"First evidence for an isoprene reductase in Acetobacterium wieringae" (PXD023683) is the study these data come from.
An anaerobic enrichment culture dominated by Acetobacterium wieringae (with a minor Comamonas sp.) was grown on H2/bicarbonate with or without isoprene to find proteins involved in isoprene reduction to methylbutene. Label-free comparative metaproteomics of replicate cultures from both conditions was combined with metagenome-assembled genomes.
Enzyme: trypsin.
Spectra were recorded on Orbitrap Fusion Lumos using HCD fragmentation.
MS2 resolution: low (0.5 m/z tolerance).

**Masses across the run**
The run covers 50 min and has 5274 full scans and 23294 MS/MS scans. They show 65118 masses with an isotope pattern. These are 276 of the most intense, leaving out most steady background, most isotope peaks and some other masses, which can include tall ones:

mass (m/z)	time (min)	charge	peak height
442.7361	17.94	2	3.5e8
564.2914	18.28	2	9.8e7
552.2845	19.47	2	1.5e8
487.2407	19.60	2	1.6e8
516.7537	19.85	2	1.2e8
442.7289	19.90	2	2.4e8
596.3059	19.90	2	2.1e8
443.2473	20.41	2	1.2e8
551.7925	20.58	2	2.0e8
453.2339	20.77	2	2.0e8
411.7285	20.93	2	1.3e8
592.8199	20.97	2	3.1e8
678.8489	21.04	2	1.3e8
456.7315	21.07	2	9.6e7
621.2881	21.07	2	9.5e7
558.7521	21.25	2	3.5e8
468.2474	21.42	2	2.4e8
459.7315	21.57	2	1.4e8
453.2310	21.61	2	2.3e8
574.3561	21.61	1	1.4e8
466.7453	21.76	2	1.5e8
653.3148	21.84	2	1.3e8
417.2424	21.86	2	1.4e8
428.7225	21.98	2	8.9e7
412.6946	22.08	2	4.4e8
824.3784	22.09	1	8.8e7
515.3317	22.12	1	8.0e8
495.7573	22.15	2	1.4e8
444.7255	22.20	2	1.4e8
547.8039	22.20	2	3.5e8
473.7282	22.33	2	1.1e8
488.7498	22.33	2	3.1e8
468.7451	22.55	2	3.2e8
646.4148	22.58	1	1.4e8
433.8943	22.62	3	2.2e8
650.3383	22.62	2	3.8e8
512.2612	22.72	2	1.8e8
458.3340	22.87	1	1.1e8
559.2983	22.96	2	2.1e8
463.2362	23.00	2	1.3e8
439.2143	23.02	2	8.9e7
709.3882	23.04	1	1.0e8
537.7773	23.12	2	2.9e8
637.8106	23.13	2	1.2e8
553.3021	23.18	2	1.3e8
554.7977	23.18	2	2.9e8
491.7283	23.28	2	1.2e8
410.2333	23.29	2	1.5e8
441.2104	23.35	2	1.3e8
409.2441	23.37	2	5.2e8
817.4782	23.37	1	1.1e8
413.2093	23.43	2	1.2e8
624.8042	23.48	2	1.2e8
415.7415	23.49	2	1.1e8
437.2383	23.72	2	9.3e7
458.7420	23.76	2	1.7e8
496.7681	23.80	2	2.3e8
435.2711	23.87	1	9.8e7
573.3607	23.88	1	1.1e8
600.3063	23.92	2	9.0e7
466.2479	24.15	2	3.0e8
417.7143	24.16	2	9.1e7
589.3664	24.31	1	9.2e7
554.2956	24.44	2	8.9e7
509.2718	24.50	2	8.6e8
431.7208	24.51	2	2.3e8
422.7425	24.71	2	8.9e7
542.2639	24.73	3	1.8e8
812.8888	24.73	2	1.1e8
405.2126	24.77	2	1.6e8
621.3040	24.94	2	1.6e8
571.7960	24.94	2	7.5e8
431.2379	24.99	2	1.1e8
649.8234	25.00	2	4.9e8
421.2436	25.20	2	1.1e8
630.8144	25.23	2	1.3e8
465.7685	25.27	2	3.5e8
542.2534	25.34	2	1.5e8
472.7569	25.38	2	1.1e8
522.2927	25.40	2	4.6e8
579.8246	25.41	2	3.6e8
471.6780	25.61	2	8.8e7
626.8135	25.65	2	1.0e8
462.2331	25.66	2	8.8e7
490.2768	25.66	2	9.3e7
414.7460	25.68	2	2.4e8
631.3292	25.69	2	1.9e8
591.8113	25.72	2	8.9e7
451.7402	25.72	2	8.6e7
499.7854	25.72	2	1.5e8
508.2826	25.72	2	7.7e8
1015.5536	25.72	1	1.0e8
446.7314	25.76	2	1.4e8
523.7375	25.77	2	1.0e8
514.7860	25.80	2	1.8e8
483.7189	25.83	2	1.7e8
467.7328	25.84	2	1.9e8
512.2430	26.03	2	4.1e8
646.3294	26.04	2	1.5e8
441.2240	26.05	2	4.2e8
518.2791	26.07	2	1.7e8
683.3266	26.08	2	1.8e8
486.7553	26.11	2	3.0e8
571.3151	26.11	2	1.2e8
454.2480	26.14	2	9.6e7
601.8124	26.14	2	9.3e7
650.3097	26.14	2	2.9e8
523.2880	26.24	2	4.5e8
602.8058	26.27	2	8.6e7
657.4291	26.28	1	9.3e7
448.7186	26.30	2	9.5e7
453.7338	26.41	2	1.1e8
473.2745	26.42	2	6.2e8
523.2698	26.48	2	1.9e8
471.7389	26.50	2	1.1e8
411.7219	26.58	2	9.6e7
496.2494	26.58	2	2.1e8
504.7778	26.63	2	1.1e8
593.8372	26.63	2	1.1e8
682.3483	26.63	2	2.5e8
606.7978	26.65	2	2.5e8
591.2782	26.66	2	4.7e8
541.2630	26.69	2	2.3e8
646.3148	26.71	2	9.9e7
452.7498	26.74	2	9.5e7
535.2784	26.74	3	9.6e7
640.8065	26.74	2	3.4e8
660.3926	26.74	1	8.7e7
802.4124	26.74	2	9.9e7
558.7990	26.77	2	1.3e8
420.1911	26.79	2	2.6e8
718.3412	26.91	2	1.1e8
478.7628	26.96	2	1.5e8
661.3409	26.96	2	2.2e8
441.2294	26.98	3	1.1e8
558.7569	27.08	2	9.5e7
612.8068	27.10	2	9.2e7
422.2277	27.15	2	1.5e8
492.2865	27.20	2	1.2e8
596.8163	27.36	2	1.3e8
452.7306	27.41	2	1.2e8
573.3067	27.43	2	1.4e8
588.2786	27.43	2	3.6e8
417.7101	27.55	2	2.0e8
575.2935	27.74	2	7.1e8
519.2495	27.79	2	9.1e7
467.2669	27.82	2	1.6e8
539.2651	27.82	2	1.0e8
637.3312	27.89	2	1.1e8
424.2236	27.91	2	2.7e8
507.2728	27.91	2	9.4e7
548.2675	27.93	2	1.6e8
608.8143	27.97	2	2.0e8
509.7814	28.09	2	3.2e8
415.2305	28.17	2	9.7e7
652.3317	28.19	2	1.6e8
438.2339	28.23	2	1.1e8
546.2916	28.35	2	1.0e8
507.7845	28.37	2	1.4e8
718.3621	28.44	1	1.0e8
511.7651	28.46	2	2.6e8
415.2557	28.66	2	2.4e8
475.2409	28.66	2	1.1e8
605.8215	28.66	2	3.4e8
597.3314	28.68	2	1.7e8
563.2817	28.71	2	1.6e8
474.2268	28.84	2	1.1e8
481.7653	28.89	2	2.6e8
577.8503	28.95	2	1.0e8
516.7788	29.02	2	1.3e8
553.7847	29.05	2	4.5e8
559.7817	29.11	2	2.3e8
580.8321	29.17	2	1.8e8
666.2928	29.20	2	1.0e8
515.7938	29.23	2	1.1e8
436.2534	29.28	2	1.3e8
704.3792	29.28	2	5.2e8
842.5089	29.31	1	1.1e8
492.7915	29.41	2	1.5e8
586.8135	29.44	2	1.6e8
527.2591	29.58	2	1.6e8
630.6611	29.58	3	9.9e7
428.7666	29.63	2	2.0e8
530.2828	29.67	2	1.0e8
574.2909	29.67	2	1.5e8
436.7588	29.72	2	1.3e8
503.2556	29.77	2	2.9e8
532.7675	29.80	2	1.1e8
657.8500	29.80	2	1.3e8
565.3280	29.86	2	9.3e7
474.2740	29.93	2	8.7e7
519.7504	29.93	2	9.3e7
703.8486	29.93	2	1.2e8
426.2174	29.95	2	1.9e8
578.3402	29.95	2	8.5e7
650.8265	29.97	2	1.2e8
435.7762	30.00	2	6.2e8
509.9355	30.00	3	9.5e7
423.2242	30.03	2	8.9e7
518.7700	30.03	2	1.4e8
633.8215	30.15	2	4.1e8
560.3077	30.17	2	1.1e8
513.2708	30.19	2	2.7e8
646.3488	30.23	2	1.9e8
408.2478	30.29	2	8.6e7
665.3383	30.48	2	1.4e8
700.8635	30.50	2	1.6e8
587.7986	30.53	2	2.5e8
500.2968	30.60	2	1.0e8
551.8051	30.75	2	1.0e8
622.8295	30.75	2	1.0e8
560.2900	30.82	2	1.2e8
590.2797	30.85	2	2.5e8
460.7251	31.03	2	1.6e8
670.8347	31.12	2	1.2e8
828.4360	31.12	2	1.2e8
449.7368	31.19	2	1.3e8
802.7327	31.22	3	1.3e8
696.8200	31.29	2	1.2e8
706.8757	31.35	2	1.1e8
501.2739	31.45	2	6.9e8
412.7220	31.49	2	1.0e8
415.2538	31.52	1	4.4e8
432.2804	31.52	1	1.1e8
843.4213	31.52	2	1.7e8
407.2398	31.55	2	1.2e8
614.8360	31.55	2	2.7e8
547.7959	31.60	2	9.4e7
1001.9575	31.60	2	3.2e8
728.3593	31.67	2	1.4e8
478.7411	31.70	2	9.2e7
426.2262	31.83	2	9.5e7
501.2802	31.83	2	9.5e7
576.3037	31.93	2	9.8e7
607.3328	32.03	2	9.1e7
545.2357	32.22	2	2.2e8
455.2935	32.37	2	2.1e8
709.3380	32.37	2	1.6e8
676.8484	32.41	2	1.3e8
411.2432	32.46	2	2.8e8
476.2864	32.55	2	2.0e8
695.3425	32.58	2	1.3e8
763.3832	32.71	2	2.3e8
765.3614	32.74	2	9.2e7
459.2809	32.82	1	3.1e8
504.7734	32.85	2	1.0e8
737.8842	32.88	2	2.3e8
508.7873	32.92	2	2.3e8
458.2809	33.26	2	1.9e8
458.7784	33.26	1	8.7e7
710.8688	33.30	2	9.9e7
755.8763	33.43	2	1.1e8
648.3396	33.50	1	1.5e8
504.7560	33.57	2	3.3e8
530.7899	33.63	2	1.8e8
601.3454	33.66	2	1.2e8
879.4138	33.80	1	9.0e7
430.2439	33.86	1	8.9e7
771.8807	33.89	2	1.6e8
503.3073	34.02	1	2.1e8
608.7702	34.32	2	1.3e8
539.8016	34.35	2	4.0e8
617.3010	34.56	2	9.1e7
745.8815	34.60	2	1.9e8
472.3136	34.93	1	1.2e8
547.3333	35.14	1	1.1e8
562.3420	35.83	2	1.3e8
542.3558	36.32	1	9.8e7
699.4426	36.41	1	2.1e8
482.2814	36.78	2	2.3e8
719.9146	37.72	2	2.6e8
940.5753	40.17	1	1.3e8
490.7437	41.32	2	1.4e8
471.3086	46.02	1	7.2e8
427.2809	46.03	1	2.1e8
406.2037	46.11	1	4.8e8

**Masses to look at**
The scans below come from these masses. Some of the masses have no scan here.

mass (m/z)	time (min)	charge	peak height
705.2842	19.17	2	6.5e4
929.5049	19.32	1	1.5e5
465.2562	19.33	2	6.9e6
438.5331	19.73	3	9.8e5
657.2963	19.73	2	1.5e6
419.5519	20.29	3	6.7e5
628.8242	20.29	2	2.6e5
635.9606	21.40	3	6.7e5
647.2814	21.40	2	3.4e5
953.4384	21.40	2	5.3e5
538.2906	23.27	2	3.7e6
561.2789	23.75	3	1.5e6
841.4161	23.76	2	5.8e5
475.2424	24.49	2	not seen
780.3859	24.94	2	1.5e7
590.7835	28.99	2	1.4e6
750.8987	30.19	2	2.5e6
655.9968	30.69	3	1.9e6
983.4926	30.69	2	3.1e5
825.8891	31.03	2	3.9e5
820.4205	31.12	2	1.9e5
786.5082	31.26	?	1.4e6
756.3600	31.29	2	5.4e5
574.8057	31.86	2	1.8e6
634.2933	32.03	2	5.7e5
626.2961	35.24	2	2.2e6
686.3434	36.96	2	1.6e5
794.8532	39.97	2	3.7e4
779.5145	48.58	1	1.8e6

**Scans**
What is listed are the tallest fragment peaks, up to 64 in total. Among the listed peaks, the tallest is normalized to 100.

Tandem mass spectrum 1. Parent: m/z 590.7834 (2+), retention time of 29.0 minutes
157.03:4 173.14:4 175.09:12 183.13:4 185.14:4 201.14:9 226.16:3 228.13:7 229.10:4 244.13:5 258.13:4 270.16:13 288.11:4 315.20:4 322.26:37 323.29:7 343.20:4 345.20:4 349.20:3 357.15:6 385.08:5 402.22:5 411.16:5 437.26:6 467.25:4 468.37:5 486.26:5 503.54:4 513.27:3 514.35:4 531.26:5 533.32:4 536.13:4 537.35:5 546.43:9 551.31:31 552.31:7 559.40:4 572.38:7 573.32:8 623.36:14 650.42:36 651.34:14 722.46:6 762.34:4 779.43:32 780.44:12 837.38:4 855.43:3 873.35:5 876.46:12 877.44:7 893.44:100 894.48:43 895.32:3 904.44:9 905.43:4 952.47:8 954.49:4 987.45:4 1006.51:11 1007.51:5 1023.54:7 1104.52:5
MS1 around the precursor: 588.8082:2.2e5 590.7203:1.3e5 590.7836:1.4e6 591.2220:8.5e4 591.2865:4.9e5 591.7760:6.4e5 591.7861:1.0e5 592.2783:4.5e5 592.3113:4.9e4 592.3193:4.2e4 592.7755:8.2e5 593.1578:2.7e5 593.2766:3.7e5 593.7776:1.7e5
Potential peptides:
1) SSINEVNDFR: very strong, 99%
Labelled peaks: b2 or y1 at 175.09 | b3-H2O at 270.16 | b3 at 288.11 | y2 at 322.26 | b4 at 402.22 | y3 at 437.26 | b5-H2O at 513.27 | b5-NH3 at 514.35 | b5 at 531.26 | y4-H2O at 533.32 | y4 at 551.31 | y4 iso1 at 552.31 | y5 at 650.42 | y5 iso1 at 651.34 | y6-NH3 at 762.34 | y6 at 779.43 | y6 iso1 at 780.44 | y7-NH3 at 876.46 | y7-NH3 iso1 at 877.44 | y7 at 893.44 | y7 iso1 at 894.48 | y8 or b9 at 1006.51

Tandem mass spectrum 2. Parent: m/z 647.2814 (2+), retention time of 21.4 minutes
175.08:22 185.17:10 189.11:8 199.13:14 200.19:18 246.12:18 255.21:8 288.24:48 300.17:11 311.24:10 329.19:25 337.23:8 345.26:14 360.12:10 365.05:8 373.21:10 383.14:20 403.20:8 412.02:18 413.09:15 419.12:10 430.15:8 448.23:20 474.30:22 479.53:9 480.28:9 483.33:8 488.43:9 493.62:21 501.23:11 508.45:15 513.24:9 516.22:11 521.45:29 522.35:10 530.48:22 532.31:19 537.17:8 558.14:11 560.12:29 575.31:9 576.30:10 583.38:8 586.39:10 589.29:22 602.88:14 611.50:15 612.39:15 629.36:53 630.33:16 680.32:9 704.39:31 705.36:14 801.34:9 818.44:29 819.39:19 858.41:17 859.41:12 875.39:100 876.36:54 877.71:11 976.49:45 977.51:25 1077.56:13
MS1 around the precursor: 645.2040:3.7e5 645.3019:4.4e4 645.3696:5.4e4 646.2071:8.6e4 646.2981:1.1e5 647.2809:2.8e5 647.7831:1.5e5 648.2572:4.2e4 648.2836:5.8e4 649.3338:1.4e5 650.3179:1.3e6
Potential peptides:
1) ESTTGNDDEVAR: very strong, 99%
Labelled peaks: y1 at 175.08 | a2 at 189.11 | b2-H2O at 199.13 | y2 at 246.12 | b3-H2O at 300.17 | y3 at 345.26 | b4 at 419.12 | a5 at 448.23 | y4 at 474.30 | y5 at 589.29 | y6 at 704.39 | y7-NH3 at 801.34 | y7 at 818.44 | y7 iso1 at 819.39 | y8-NH3 at 858.41 | y8-NH3 iso1 at 859.41 | y8 at 875.39 | y8 iso1 at 876.36 | y9 at 976.49 | y9 iso1 at 977.51 | y10 at 1077.56

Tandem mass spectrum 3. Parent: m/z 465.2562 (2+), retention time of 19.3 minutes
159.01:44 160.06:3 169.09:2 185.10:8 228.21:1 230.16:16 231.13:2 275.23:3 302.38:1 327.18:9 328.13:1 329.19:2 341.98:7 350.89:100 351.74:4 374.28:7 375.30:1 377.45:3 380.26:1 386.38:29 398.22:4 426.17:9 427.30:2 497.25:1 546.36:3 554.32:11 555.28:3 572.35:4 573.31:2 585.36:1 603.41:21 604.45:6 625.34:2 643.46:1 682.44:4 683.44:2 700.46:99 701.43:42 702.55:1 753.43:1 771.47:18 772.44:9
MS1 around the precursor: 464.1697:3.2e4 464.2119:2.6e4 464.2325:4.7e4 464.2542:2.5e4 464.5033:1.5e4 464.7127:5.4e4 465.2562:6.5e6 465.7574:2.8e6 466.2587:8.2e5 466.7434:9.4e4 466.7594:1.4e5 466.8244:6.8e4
Potential peptides:
1) SAAPGGDVKK: very strong, 99%
Labelled peaks: b2 at 159.01 | b3 at 230.16 | y2 at 275.23 | b4 at 327.18 | y7 2+ at 350.89 | y3 at 374.28 | y3 iso1 at 375.30 | y8 2+ at 386.38 | y5 at 546.36 | y6 at 603.41 | y6 iso1 at 604.45 | y7-H2O at 682.44 | y7 at 700.46 | y7 iso1 at 701.43 | y8 at 771.47 | y8 iso1 at 772.44

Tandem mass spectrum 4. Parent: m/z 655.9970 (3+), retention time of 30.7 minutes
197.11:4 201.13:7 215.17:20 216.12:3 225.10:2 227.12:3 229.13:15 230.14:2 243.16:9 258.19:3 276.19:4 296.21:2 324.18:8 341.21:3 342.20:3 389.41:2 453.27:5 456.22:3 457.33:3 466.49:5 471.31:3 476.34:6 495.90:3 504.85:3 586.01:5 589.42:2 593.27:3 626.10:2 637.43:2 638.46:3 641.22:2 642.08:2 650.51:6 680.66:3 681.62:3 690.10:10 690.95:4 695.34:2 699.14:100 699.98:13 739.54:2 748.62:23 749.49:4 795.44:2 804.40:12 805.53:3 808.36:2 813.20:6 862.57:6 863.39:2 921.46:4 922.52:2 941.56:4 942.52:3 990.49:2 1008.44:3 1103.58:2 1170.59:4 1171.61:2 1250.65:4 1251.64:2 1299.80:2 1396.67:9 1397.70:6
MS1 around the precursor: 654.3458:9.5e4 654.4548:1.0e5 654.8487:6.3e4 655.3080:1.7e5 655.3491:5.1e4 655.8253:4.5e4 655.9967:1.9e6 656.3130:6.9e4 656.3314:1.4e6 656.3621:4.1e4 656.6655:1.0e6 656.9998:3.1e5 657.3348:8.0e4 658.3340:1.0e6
Potential peptides:
1) EIVEVPENDHSQISLEK: very strong, 99%
Labelled peaks: a2 at 215.17 | b2 at 243.16 | y2-H2O at 258.19 | y2 at 276.19 | b3-H2O at 324.18 | b3 at 342.20 | y3 at 389.41 | b4-H2O at 453.27 | y4 at 476.34 | y10 2+ at 586.01 | y5 at 589.42 | y12-H2O 2+ at 690.10 | y12 2+ at 699.14 | y13 2+ at 748.62 | y7 at 804.40 | y7 iso1 at 805.53 | y15 2+ at 862.57 | y8 at 941.56 | y8 iso1 at 942.52 | b9-NH3 at 1008.44 | y10 at 1170.59 | y10 iso1 at 1171.61 | y12 at 1396.67 | y12 iso1 at 1397.70

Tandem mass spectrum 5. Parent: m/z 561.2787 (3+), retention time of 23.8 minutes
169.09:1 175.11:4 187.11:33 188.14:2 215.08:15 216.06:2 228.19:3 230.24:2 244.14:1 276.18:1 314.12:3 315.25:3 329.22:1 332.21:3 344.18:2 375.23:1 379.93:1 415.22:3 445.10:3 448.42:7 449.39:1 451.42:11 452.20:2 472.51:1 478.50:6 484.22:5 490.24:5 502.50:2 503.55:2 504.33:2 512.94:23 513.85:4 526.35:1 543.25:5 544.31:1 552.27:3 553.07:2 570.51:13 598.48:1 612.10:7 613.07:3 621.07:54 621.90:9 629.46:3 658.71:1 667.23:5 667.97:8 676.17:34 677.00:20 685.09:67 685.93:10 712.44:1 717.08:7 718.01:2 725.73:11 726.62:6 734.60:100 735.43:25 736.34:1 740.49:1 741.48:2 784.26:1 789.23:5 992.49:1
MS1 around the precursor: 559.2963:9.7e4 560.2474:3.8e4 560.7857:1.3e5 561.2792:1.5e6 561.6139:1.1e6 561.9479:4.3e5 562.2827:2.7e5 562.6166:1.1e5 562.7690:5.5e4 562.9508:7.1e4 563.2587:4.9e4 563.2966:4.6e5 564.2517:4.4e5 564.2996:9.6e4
Potential peptides:
1) DVVQTDEHEQGLRR: very strong, 99%
Labelled peaks: y1 at 175.11 | a2 at 187.11 | b2 at 215.08 | y7 2+ at 448.42 | y8 2+ at 512.94 | b5 at 543.25 | b5 iso1 at 544.31 | y9 2+ at 570.51 | y10 2+ at 621.07 | y5 at 629.46 | b12 2+ at 676.17 | y11 2+ at 685.09 | y12-H2O 2+ or y12-NH3 2+ at 725.73 | y12 2+ at 734.60

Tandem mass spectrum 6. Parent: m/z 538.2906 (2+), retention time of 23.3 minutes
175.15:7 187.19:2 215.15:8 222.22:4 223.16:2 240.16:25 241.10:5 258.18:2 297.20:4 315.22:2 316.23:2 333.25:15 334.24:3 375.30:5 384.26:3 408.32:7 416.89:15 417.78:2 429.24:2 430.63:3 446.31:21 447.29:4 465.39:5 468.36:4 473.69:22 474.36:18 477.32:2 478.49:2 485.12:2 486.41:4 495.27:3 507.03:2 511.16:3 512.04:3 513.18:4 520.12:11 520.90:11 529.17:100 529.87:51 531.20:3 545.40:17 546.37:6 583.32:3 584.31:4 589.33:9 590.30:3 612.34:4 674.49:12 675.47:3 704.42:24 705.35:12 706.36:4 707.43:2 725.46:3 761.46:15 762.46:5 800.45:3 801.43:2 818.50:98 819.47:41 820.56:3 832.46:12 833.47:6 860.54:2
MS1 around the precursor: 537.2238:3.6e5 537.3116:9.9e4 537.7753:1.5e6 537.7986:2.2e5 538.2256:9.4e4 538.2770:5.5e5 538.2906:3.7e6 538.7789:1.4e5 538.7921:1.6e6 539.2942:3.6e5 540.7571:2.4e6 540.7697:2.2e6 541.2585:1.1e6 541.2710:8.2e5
Potential peptides:
1) EKGSEVLGTR: very strong, 99%
Labelled peaks: y1 at 175.15 | b2-H2O at 240.16 | b3-H2O at 297.20 | y3 at 333.25 | b4-H2O at 384.26 | y4 at 446.31 | y4 iso1 at 447.29 | y9 2+ at 473.69 | precursor-H2O 2+ at 529.17 | b5 at 531.20 | y5 at 545.40 | y5 iso1 at 546.37 | b6-H2O at 612.34 | y6 at 674.49 | y6 iso1 at 675.47 | b7-H2O at 725.46 | y7 at 761.46 | y7 iso1 at 762.46 | y8 at 818.50 | y8 iso1 at 819.47

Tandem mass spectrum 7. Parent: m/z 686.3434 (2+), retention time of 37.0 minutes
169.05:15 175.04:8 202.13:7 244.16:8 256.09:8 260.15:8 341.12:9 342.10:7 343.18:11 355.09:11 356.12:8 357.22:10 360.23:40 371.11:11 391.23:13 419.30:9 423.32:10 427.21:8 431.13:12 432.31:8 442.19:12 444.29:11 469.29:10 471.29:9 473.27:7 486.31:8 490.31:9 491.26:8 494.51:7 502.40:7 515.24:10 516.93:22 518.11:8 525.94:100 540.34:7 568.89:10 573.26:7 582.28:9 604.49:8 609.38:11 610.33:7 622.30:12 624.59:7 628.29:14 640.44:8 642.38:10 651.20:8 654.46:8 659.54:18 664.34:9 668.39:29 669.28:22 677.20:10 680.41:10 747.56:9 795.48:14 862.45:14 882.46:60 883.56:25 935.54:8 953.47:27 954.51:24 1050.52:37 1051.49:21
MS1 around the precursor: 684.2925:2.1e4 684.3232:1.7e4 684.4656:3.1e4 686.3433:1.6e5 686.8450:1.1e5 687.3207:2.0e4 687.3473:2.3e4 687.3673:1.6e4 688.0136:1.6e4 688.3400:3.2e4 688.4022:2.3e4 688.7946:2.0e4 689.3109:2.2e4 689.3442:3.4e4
Potential peptides:
1) (-17.03)-QPIPASDAADYLK: very strong, 99%
Labelled peaks: y2 at 260.15 | a4 at 391.23 | b4 at 419.30 | y3 at 423.32 | b5-NH3 at 473.27 | b5 at 490.31 | y10 2+ at 525.94 | y11-H2O 2+ at 573.26 | y5 at 609.38 | a7 at 664.34 | y6 at 680.41 | y7 at 795.48 | y8 at 882.46 | y8 iso1 at 883.56 | y9 at 953.47 | y10 at 1050.52 | y10 iso1 at 1051.49

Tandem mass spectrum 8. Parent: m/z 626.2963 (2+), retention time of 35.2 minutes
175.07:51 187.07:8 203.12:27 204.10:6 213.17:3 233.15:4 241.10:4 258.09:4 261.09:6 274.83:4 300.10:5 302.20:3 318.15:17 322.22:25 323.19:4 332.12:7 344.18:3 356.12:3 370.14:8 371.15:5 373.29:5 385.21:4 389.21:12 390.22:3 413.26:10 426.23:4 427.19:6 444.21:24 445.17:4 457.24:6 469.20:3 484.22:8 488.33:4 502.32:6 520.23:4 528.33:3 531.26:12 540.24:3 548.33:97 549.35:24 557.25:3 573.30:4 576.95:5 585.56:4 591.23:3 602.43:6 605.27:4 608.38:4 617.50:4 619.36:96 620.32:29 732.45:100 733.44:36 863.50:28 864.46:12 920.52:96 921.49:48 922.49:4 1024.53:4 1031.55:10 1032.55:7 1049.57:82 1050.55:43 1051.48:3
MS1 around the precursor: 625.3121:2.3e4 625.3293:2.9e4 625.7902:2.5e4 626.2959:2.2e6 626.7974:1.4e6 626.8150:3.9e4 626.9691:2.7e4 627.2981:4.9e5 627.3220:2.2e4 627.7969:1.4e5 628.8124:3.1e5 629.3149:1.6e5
Potential peptides:
1) AMEGMLAPEFR: very strong, 99%
Labelled peaks: y1 or a2 at 175.07 | b2 at 203.12 | y2 at 322.22 | b3 at 332.12 | b4 at 389.21 | b4 iso1 at 390.22 | b5 at 520.23 | y4-NH3 at 531.26 | y4 at 548.33 | y4 iso1 at 549.35 | y5-NH3 at 602.43 | a6 at 605.27 | y5 at 619.36 | y5 iso1 at 620.32 | y6 at 732.45 | y6 iso1 at 733.44 | y7 at 863.50 | y7 iso1 at 864.46 | y8 at 920.52 | y8 iso1 at 921.49 | y9-H2O at 1031.55 | y9 at 1049.57 | y9 iso1 at 1050.55

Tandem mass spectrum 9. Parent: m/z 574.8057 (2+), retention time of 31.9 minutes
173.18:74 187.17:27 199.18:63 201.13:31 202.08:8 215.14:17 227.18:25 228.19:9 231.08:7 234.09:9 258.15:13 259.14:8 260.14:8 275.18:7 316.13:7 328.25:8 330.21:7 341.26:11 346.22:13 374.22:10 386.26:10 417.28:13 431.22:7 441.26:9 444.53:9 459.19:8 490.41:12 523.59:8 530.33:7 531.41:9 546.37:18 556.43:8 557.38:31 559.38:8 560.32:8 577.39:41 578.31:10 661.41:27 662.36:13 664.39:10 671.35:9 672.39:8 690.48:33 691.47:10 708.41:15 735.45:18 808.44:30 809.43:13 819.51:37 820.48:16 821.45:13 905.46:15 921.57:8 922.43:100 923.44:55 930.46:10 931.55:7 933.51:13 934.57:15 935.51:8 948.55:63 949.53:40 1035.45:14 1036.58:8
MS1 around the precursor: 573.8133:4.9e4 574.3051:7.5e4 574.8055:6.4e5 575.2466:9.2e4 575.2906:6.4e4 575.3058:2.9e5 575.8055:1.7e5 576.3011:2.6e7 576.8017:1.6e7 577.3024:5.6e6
Potential peptides:
1) SLEEISETIK: very strong, 99%
Labelled peaks: a2 at 173.18 | b2 at 201.13 | b3 at 330.21 | a4 at 431.22 | b4-H2O at 441.26 | b4 at 459.19 | y4 at 490.41 | y9 2+ at 531.41 | y5-H2O at 559.38 | y5-NH3 at 560.32 | y5 at 577.39 | y5 iso1 at 578.31 | y6 at 690.48 | y6 iso1 at 691.47 | y7 at 819.51 | y7 iso1 at 820.48 | y8 at 948.55 | y8 iso1 at 949.53

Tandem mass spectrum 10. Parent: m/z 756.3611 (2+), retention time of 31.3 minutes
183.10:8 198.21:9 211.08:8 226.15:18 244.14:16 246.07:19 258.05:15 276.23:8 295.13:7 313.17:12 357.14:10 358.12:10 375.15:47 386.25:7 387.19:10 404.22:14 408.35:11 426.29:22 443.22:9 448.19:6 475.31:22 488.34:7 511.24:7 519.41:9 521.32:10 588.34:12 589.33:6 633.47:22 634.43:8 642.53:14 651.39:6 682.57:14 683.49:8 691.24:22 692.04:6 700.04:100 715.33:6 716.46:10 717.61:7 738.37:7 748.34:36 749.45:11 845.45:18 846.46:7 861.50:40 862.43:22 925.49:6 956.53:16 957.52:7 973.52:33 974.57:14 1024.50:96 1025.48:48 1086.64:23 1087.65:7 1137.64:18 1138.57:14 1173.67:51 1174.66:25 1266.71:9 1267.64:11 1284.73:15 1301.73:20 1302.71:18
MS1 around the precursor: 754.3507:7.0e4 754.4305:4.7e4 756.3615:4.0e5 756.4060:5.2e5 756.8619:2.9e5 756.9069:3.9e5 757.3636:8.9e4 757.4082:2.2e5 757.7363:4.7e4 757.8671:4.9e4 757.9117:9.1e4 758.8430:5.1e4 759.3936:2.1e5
Potential peptides:
1) MNEIYLDNAATTR: very strong, 99%
Labelled peaks: b2 at 246.07 | y2 at 276.23 | b3-H2O at 357.14 | b3-NH3 at 358.12 | b3 at 375.15 | y4 at 448.19 | b4 at 488.34 | y5 at 519.41 | y6 at 633.47 | y6 iso1 at 634.43 | b5 at 651.39 | y7 at 748.34 | y7 iso1 at 749.45 | y8 at 861.50 | y9 at 1024.50 | y9 iso1 at 1025.48 | y10 at 1137.64 | y10 iso1 at 1138.57 | y11 at 1266.71

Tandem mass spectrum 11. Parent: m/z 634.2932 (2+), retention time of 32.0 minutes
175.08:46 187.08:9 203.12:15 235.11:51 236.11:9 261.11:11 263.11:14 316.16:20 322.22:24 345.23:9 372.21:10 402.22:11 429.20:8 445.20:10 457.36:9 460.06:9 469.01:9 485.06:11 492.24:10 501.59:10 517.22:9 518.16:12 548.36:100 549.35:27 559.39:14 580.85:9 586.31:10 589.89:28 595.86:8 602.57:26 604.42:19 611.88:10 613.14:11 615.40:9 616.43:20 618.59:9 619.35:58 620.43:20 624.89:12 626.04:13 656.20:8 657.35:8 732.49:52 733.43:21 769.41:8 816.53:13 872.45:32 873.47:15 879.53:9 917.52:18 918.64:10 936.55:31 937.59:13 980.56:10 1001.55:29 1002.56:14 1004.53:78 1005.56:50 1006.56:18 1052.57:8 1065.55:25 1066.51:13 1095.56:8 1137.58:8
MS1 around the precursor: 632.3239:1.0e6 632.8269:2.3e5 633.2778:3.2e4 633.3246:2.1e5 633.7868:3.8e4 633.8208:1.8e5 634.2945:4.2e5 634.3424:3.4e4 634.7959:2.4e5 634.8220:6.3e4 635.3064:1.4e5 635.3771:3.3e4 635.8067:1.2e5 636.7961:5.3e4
Against scan 8, this peptide measures about 15.99 Da heavier. Recurring here: scan 8's b2, y2, y4, y5 and y6. Moved by the same mass: that scan's y7 to 879.53, y8 to 936.55, y9 to 1065.55.
Potential peptides:
1) AMEGM(+15.99)LAPEFR: very strong, 99%
Labelled peaks: a2 or y1 at 175.08 | b2 at 203.12 | y2 at 322.22 | y8 2+ at 469.01 | b5-H2O at 518.16 | y4 at 548.36 | y4 iso1 at 549.35 | y5 at 619.35 | y5 iso1 at 620.43 | y6 at 732.49 | y6 iso1 at 733.43 | y7 at 879.53 | y8 at 936.55 | y8 iso1 at 937.59 | y9 at 1065.55 | y9 iso1 at 1066.51

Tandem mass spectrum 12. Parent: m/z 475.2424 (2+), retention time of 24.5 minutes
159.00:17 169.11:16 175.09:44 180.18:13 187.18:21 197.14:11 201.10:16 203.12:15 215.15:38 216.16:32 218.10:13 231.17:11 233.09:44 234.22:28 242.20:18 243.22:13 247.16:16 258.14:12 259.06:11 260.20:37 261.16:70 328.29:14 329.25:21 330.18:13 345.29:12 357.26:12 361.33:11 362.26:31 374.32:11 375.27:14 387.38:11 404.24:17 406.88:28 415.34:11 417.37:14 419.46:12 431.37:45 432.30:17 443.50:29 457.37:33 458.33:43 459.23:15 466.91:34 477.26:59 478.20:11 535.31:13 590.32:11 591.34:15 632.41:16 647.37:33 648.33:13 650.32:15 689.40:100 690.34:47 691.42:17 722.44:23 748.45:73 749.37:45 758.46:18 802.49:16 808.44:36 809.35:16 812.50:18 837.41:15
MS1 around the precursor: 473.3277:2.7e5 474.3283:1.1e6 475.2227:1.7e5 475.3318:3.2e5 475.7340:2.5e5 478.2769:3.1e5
Potential peptides:
1) M(+15.99)LGGAEVTR: moderate, 65%
2) something else: very weak, 35%
Labelled peaks: y1 at 175.09 | a2 at 233.09 | y2-H2O at 258.14 | b2 at 261.16 | y7 2+ at 345.29 | b4-H2O or y3-H2O at 357.26 | y3 or b4 at 375.27 | y6 at 632.41 | y7 at 689.40 | y7 iso1 at 690.34 | y8 at 802.49

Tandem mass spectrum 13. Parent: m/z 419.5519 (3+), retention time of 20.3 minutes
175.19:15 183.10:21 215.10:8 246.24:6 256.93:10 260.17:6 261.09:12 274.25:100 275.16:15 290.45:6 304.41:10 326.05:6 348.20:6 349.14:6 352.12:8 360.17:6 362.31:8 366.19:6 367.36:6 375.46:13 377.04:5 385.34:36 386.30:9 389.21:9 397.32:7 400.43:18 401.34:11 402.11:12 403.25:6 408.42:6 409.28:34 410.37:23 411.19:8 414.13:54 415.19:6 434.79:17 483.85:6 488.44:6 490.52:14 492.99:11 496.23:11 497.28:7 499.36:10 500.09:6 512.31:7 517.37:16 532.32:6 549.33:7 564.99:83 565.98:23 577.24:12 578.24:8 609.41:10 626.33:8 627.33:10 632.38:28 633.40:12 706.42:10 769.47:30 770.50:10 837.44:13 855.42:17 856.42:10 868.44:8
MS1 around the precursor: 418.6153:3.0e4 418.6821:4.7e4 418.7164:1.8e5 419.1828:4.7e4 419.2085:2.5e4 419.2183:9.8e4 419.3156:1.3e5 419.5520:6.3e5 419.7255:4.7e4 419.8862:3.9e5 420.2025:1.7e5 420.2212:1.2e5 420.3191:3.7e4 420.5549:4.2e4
Potential peptides:
1) KMEVHDKDVR: very strong, 99%
Labelled peaks: y1 at 175.19 | b2 at 260.17 | y2 at 274.25 | b5-H2O 2+ at 304.41 | y6 2+ at 385.34 | b3 or y3 at 389.21 | y7 2+ or b7 2+ at 434.79 | b4 at 488.44 | y8 2+ or y4-H2O at 499.36 | y4 at 517.37 | y9 2+ at 564.99 | y5 at 632.38 | y5 iso1 at 633.40 | y6 at 769.47 | y6 iso1 at 770.50

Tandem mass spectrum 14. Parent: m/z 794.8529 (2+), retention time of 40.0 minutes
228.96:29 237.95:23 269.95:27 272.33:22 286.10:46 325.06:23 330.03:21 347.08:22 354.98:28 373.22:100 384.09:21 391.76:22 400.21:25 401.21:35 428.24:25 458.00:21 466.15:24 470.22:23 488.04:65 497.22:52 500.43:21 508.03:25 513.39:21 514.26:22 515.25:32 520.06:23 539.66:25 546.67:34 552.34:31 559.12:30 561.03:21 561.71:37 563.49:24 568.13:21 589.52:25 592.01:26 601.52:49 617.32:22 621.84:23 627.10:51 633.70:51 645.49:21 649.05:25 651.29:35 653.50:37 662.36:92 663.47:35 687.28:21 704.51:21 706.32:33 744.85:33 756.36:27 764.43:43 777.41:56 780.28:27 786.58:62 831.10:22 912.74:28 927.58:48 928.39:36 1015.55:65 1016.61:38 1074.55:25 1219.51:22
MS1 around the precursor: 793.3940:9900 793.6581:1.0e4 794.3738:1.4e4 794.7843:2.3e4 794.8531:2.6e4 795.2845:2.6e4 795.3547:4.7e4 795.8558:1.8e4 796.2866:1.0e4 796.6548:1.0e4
Potential peptides:
1) (-17.03)-QGTMNFYYLDPEK: very strong, 99%
Labelled peaks: y3 at 373.22 | b4-NH3 at 384.09 | b4 at 401.21 | y4-H2O at 470.22 | b5-H2O at 497.22 | b5 at 515.25 | y5 at 601.52 | b6 at 662.36 | b6 iso1 at 663.47 | y6 at 764.43 | y7 at 927.58 | y8 at 1074.55

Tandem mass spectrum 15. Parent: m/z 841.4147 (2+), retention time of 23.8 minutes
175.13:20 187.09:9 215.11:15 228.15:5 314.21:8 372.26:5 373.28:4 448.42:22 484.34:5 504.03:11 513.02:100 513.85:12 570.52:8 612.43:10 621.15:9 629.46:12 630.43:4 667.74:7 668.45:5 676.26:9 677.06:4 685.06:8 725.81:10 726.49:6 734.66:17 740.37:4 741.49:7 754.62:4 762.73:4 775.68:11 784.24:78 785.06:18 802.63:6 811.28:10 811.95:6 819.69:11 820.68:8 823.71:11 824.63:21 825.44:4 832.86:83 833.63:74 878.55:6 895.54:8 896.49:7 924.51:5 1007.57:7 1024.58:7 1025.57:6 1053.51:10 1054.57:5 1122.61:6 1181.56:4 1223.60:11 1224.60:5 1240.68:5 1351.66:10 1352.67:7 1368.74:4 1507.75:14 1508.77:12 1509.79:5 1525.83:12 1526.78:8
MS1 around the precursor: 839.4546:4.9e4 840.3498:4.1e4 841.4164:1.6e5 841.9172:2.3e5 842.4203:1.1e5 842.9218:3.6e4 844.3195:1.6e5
The same neutral mass as scan 5, in a different charge state and at about the same time. Recurring here: that scan's y1, y5, y7 2+, y8 2+, y9 2+, y10 2+, y11 2+ and y12 2+.
Potential peptides:
1) DVVQTDEHEQGLRR: very strong, 99%
Labelled peaks: y1 at 175.13 | a2 at 187.09 | b2 at 215.11 | b3 at 314.21 | y7 2+ at 448.42 | y4-NH3 at 484.34 | y8-H2O 2+ at 504.03 | y8 2+ at 513.02 | y9 2+ at 570.52 | y5-NH3 at 612.43 | y10 2+ at 621.15 | y5 at 629.46 | y11 2+ at 685.06 | y12 2+ at 734.66 | y6-H2O at 740.37 | y6-NH3 at 741.49 | y13 2+ at 784.24 | precursor-H2O 2+ at 832.86 | y7-NH3 at 878.55 | y7 at 895.54 | b8 at 924.51 | y8-NH3 at 1007.57 | y8 at 1024.58 | b9 at 1053.51 | b9 iso1 at 1054.57 | y9-NH3 at 1122.61 | b10 at 1181.56 | y10-NH3 at 1223.60 | y10-NH3 iso1 at 1224.60 | y10 at 1240.68 | b12 at 1351.66 | b12 iso1 at 1352.67 | y11 at 1368.74 | b13 at 1507.75 | b13 iso1 at 1508.77

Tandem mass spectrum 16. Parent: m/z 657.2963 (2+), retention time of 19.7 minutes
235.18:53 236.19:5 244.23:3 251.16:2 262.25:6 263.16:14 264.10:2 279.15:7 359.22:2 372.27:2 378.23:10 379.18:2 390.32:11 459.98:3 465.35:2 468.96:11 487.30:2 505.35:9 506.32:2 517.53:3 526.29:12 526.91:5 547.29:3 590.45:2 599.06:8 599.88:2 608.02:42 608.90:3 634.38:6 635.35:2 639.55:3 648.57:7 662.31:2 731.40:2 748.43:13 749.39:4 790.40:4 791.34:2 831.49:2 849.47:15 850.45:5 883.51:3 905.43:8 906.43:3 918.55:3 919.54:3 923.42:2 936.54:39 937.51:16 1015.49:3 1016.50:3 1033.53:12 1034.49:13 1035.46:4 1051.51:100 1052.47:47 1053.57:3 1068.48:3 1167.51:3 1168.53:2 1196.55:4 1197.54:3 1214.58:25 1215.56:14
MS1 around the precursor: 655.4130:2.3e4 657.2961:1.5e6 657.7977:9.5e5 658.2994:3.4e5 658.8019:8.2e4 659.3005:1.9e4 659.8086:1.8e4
Potential peptides:
1) VYDSTNEDKDK: very strong, 99%
Labelled peaks: a2 at 235.18 | y2-H2O at 244.23 | y2 at 262.25 | b2 at 263.16 | y3-H2O at 372.27 | b3 at 378.23 | b3 iso1 at 379.18 | y3 at 390.32 | y8 2+ at 468.96 | y4-H2O at 487.30 | y4 at 505.35 | y4 iso1 at 506.32 | y9 2+ at 526.29 | y10 2+ at 608.02 | y5 at 634.38 | y5 iso1 at 635.35 | b6-H2O at 662.31 | y6-NH3 at 731.40 | y6 at 748.43 | y6 iso1 at 749.39 | y7-H2O at 831.49 | y7 at 849.47 | y7 iso1 at 850.45 | y8-H2O at 918.55 | y8 at 936.54 | y8 iso1 at 937.51 | y9-H2O at 1033.53 | b9-H2O or y9-NH3 at 1034.49 | y9 at 1051.51 | b10 at 1167.51 | b10 iso1 at 1168.53 | y10-H2O at 1196.55 | y10 at 1214.58 | y10 iso1 at 1215.56

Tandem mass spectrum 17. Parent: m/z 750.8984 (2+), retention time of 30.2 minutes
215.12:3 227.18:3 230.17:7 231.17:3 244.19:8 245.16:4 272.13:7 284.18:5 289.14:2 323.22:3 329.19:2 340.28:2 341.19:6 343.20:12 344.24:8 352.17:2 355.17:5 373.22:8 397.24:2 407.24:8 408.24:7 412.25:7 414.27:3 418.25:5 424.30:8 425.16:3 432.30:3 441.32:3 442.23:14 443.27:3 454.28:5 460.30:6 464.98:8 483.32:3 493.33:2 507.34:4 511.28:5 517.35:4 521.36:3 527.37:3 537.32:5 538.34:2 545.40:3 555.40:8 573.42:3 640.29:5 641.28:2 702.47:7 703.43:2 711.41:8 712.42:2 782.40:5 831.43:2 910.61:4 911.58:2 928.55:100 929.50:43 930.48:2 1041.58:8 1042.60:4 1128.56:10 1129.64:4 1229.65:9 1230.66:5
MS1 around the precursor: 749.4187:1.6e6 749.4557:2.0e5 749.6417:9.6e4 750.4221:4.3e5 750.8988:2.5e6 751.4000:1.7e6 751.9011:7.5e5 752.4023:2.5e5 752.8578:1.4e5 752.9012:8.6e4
Potential peptides:
1) TGITSIPEGQVEAAK: very strong, 99%
Labelled peaks: a3 at 244.19 | y3 at 289.14 | b4-H2O at 355.17 | b4 at 373.22 | y4 at 418.25 | a5 at 432.30 | b5-H2O at 442.23 | b5 at 460.30 | y5 at 517.35 | a6 at 545.40 | b6-H2O at 555.40 | b6 at 573.42 | y7 at 702.47 | y7 iso1 at 703.43 | y8 at 831.43 | y9 at 928.55 | y9 iso1 at 929.50 | y10 at 1041.58 | y10 iso1 at 1042.60 | y11 at 1128.56 | y11 iso1 at 1129.64 | y12 at 1229.65 | y12 iso1 at 1230.66

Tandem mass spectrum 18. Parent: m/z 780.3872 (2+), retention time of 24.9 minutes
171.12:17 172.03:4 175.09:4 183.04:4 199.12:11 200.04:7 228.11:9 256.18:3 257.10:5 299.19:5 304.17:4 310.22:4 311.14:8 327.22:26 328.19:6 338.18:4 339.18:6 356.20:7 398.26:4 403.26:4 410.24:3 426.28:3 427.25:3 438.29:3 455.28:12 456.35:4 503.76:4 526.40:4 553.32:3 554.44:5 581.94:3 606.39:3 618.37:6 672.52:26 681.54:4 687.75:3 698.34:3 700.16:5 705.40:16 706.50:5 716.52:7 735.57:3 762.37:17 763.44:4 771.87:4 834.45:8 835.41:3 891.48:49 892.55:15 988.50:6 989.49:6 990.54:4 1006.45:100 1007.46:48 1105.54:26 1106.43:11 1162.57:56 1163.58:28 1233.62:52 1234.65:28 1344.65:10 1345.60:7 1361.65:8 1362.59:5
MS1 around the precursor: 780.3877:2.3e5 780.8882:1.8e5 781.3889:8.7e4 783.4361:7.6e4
Potential peptides:
1) VVQAGVDGESSQVER: very strong, 99%
Labelled peaks: a2 at 171.12 | y1 at 175.09 | b2 at 199.12 | a3 at 299.19 | y2 at 304.17 | b3-NH3 at 310.22 | b3 at 327.22 | b4 at 398.26 | y3 at 403.26 | b5-NH3 at 438.29 | b5 at 455.28 | b5 iso1 at 456.35 | y9 2+ at 503.76 | a6 at 526.40 | y10 2+ at 553.32 | b6 at 554.44 | y11 2+ at 581.94 | y5 at 618.37 | y13-H2O 2+ at 672.52 | y13 2+ at 681.54 | y6 at 705.40 | y6 iso1 at 706.50 | y7 at 834.45 | y7 iso1 at 835.41 | y8 at 891.48 | y8 iso1 at 892.55 | y9-H2O at 988.50 | y9 at 1006.45 | y9 iso1 at 1007.46 | y10 at 1105.54 | y10 iso1 at 1106.43 | y11 at 1162.57 | y11 iso1 at 1163.58 | y12 at 1233.62 | y12 iso1 at 1234.65 | y13-NH3 at 1344.65 | y13-NH3 iso1 at 1345.60 | y13 at 1361.65 | y13 iso1 at 1362.59

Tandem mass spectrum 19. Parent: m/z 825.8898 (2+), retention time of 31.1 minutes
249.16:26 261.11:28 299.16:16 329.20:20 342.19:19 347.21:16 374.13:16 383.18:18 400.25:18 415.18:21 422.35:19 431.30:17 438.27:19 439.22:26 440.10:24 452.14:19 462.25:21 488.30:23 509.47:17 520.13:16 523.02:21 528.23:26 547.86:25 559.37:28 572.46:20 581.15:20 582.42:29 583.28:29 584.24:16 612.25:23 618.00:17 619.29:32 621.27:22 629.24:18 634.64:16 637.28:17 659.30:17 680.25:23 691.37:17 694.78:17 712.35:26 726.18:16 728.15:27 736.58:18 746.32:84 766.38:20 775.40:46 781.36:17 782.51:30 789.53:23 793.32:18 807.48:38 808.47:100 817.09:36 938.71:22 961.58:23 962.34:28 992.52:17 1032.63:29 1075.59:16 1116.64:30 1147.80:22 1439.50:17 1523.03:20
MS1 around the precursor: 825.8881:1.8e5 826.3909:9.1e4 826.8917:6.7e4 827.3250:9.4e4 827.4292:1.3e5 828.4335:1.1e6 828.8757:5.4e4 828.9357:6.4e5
Potential peptides:
1) QSTTSNAWSEALNNK: weak, 60%
2) something else: weak, 40%
Labelled peaks: y2 at 261.11 | b3-H2O at 299.16 | b4-H2O at 400.25 | y4 at 488.30 | y5 at 559.37 | b6 at 619.29 | y7 at 775.40 | precursor-H2O 2+ at 817.09 | y8 at 961.58 | y9 at 1032.63

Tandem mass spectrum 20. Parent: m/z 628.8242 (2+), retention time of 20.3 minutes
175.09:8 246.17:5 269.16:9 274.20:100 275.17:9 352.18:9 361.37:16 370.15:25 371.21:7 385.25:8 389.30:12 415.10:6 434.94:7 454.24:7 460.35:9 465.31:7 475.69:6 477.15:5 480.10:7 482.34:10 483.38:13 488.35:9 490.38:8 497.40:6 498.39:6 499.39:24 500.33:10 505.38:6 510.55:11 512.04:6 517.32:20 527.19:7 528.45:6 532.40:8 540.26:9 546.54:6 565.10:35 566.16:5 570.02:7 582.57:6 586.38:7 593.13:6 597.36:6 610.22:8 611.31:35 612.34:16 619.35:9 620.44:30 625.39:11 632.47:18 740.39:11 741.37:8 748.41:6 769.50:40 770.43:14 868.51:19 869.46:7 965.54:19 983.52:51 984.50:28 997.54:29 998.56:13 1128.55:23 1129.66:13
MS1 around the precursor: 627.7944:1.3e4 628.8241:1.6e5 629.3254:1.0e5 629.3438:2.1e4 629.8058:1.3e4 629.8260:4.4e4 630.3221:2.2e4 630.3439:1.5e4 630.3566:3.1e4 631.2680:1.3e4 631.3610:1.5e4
Same neutral mass as scan 13, at another charge and at about the same time. Recurring here: that scan's b4, y1, y2, y4, y5, y6, y6 2+ and y9 2+.
Potential peptides:
1) KMEVHDKDVR: very strong, 99%
Labelled peaks: y1 at 175.09 | y2 at 274.20 | a3 at 361.37 | y6 2+ at 385.25 | y3 or b3 at 389.30 | a4 at 460.35 | b4 at 488.35 | y4-H2O or y8 2+ at 499.39 | y4 at 517.32 | y9 2+ at 565.10 | a5 at 597.36 | b5 at 625.39 | y5 at 632.47 | b6 at 740.39 | y6 at 769.50 | y6 iso1 at 770.43 | y7 or b7 at 868.51 | b8-H2O at 965.54 | b8 at 983.52 | b8 iso1 at 984.50 | y8 at 997.54 | y8 iso1 at 998.56 | y9 at 1128.55 | y9 iso1 at 1129.66

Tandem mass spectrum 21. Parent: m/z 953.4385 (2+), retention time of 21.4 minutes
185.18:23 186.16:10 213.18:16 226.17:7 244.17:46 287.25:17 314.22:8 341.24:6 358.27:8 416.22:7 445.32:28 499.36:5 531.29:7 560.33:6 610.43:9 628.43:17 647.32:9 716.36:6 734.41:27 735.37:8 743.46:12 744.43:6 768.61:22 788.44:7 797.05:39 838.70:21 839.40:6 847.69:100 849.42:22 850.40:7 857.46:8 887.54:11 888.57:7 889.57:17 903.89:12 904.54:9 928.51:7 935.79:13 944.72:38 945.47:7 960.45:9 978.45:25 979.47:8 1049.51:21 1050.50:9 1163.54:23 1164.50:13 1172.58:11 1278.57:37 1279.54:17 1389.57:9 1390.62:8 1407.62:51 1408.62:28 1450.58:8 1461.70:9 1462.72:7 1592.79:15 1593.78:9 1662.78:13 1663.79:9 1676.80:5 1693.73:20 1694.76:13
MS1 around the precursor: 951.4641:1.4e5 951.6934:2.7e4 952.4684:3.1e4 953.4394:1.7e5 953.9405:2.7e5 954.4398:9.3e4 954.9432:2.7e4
Potential peptides:
1) VITGKEDNAEDSSDSNPK: very strong, 99%
Labelled peaks: a2 at 185.18 | b2 at 213.18 | y2-H2O at 226.17 | y2 at 244.17 | b3 at 314.22 | y3-NH3 at 341.24 | y3 at 358.27 | y4 at 445.32 | b5 at 499.36 | y5 at 560.33 | b6-H2O at 610.43 | b6 at 628.43 | y6 at 647.32 | y7-H2O at 716.36 | y7 at 734.41 | y7 iso1 at 735.37 | b7 at 743.46 | b7 iso1 at 744.43 | y14 2+ at 768.61 | y15 2+ at 797.05 | b8-H2O at 839.40 | y16 2+ at 847.69 | y8 at 849.42 | y8 iso1 at 850.40 | b8 at 857.46 | y17 2+ at 903.89 | b9 at 928.51 | precursor-H2O 2+ at 944.72 | y9-H2O at 960.45 | y9 at 978.45 | y9 iso1 at 979.47 | y10 at 1049.51 | y10 iso1 at 1050.50 | y11 at 1163.54 | y11 iso1 at 1164.50 | b11 at 1172.58 | y12 at 1278.57 | y12 iso1 at 1279.54 | y13-H2O at 1389.57 | y13 at 1407.62 | y13 iso1 at 1408.62 | b14 at 1461.70 | b14 iso1 at 1462.72 | y15 at 1592.79 | y15 iso1 at 1593.78 | b16 at 1662.78 | b16 iso1 at 1663.79 | y16-NH3 at 1676.80 | y16 at 1693.73 | y16 iso1 at 1694.76

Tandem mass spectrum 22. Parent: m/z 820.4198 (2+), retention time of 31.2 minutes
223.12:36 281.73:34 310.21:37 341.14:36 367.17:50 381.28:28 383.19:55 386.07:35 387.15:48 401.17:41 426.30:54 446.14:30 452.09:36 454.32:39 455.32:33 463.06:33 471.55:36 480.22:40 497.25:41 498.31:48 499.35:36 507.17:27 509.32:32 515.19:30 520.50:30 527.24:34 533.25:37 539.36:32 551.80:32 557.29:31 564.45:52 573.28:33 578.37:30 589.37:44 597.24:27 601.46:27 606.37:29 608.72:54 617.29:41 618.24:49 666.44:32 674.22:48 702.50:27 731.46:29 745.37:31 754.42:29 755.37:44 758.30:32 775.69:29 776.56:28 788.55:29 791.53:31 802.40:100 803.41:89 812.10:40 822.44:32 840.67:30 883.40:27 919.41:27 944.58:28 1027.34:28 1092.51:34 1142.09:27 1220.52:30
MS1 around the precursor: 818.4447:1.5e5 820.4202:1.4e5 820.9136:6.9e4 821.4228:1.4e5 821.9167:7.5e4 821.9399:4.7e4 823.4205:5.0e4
Potential peptides: no confident match

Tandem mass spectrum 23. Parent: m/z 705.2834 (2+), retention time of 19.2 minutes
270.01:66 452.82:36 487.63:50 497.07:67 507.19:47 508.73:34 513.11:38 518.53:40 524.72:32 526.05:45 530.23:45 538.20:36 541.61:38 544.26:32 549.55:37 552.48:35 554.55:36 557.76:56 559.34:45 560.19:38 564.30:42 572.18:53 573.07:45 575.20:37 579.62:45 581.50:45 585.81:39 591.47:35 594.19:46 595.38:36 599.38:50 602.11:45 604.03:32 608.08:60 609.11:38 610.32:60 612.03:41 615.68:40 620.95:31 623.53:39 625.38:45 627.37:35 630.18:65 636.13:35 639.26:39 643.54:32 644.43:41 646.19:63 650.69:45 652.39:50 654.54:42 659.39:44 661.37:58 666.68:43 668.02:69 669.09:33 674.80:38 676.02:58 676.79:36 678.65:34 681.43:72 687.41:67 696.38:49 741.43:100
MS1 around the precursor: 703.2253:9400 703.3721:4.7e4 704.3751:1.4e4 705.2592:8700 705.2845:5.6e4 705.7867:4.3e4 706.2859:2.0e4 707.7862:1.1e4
Potential peptides: no reliable match

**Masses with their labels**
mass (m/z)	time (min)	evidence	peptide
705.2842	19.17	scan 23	unknown
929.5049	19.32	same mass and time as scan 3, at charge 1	SAAPGGDVKK
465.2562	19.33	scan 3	SAAPGGDVKK
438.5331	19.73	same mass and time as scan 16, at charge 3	VYDSTNEDKDK
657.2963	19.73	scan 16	VYDSTNEDKDK
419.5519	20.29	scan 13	KMEVHDKDVR
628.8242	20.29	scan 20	KMEVHDKDVR
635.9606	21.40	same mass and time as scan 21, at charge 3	VITGKEDNAEDSSDSNPK
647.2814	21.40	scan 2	ESTTGNDDEVAR
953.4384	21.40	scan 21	VITGKEDNAEDSSDSNPK
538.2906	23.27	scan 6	EKGSEVLGTR
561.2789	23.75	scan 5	DVVQTDEHEQGLRR
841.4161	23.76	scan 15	DVVQTDEHEQGLRR
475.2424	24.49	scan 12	M(+15.99)LGGAEVTR (uncertain)
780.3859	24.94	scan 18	VVQAGVDGESSQVER
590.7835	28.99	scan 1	SSINEVNDFR
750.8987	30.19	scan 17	TGITSIPEGQVEAAK
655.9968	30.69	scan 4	EIVEVPENDHSQISLEK
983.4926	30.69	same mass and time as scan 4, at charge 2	EIVEVPENDHSQISLEK
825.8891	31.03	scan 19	QSTTSNAWSEALNNK (uncertain)
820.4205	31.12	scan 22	unknown
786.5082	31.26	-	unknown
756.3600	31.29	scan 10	MNEIYLDNAATTR
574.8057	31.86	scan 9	SLEEISETIK
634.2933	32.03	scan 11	AMEGM(+15.99)LAPEFR
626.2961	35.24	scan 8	AMEGMLAPEFR
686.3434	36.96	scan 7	(-17.03)-QPIPASDAADYLK
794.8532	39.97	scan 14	(-17.03)-QGTMNFYYLDPEK
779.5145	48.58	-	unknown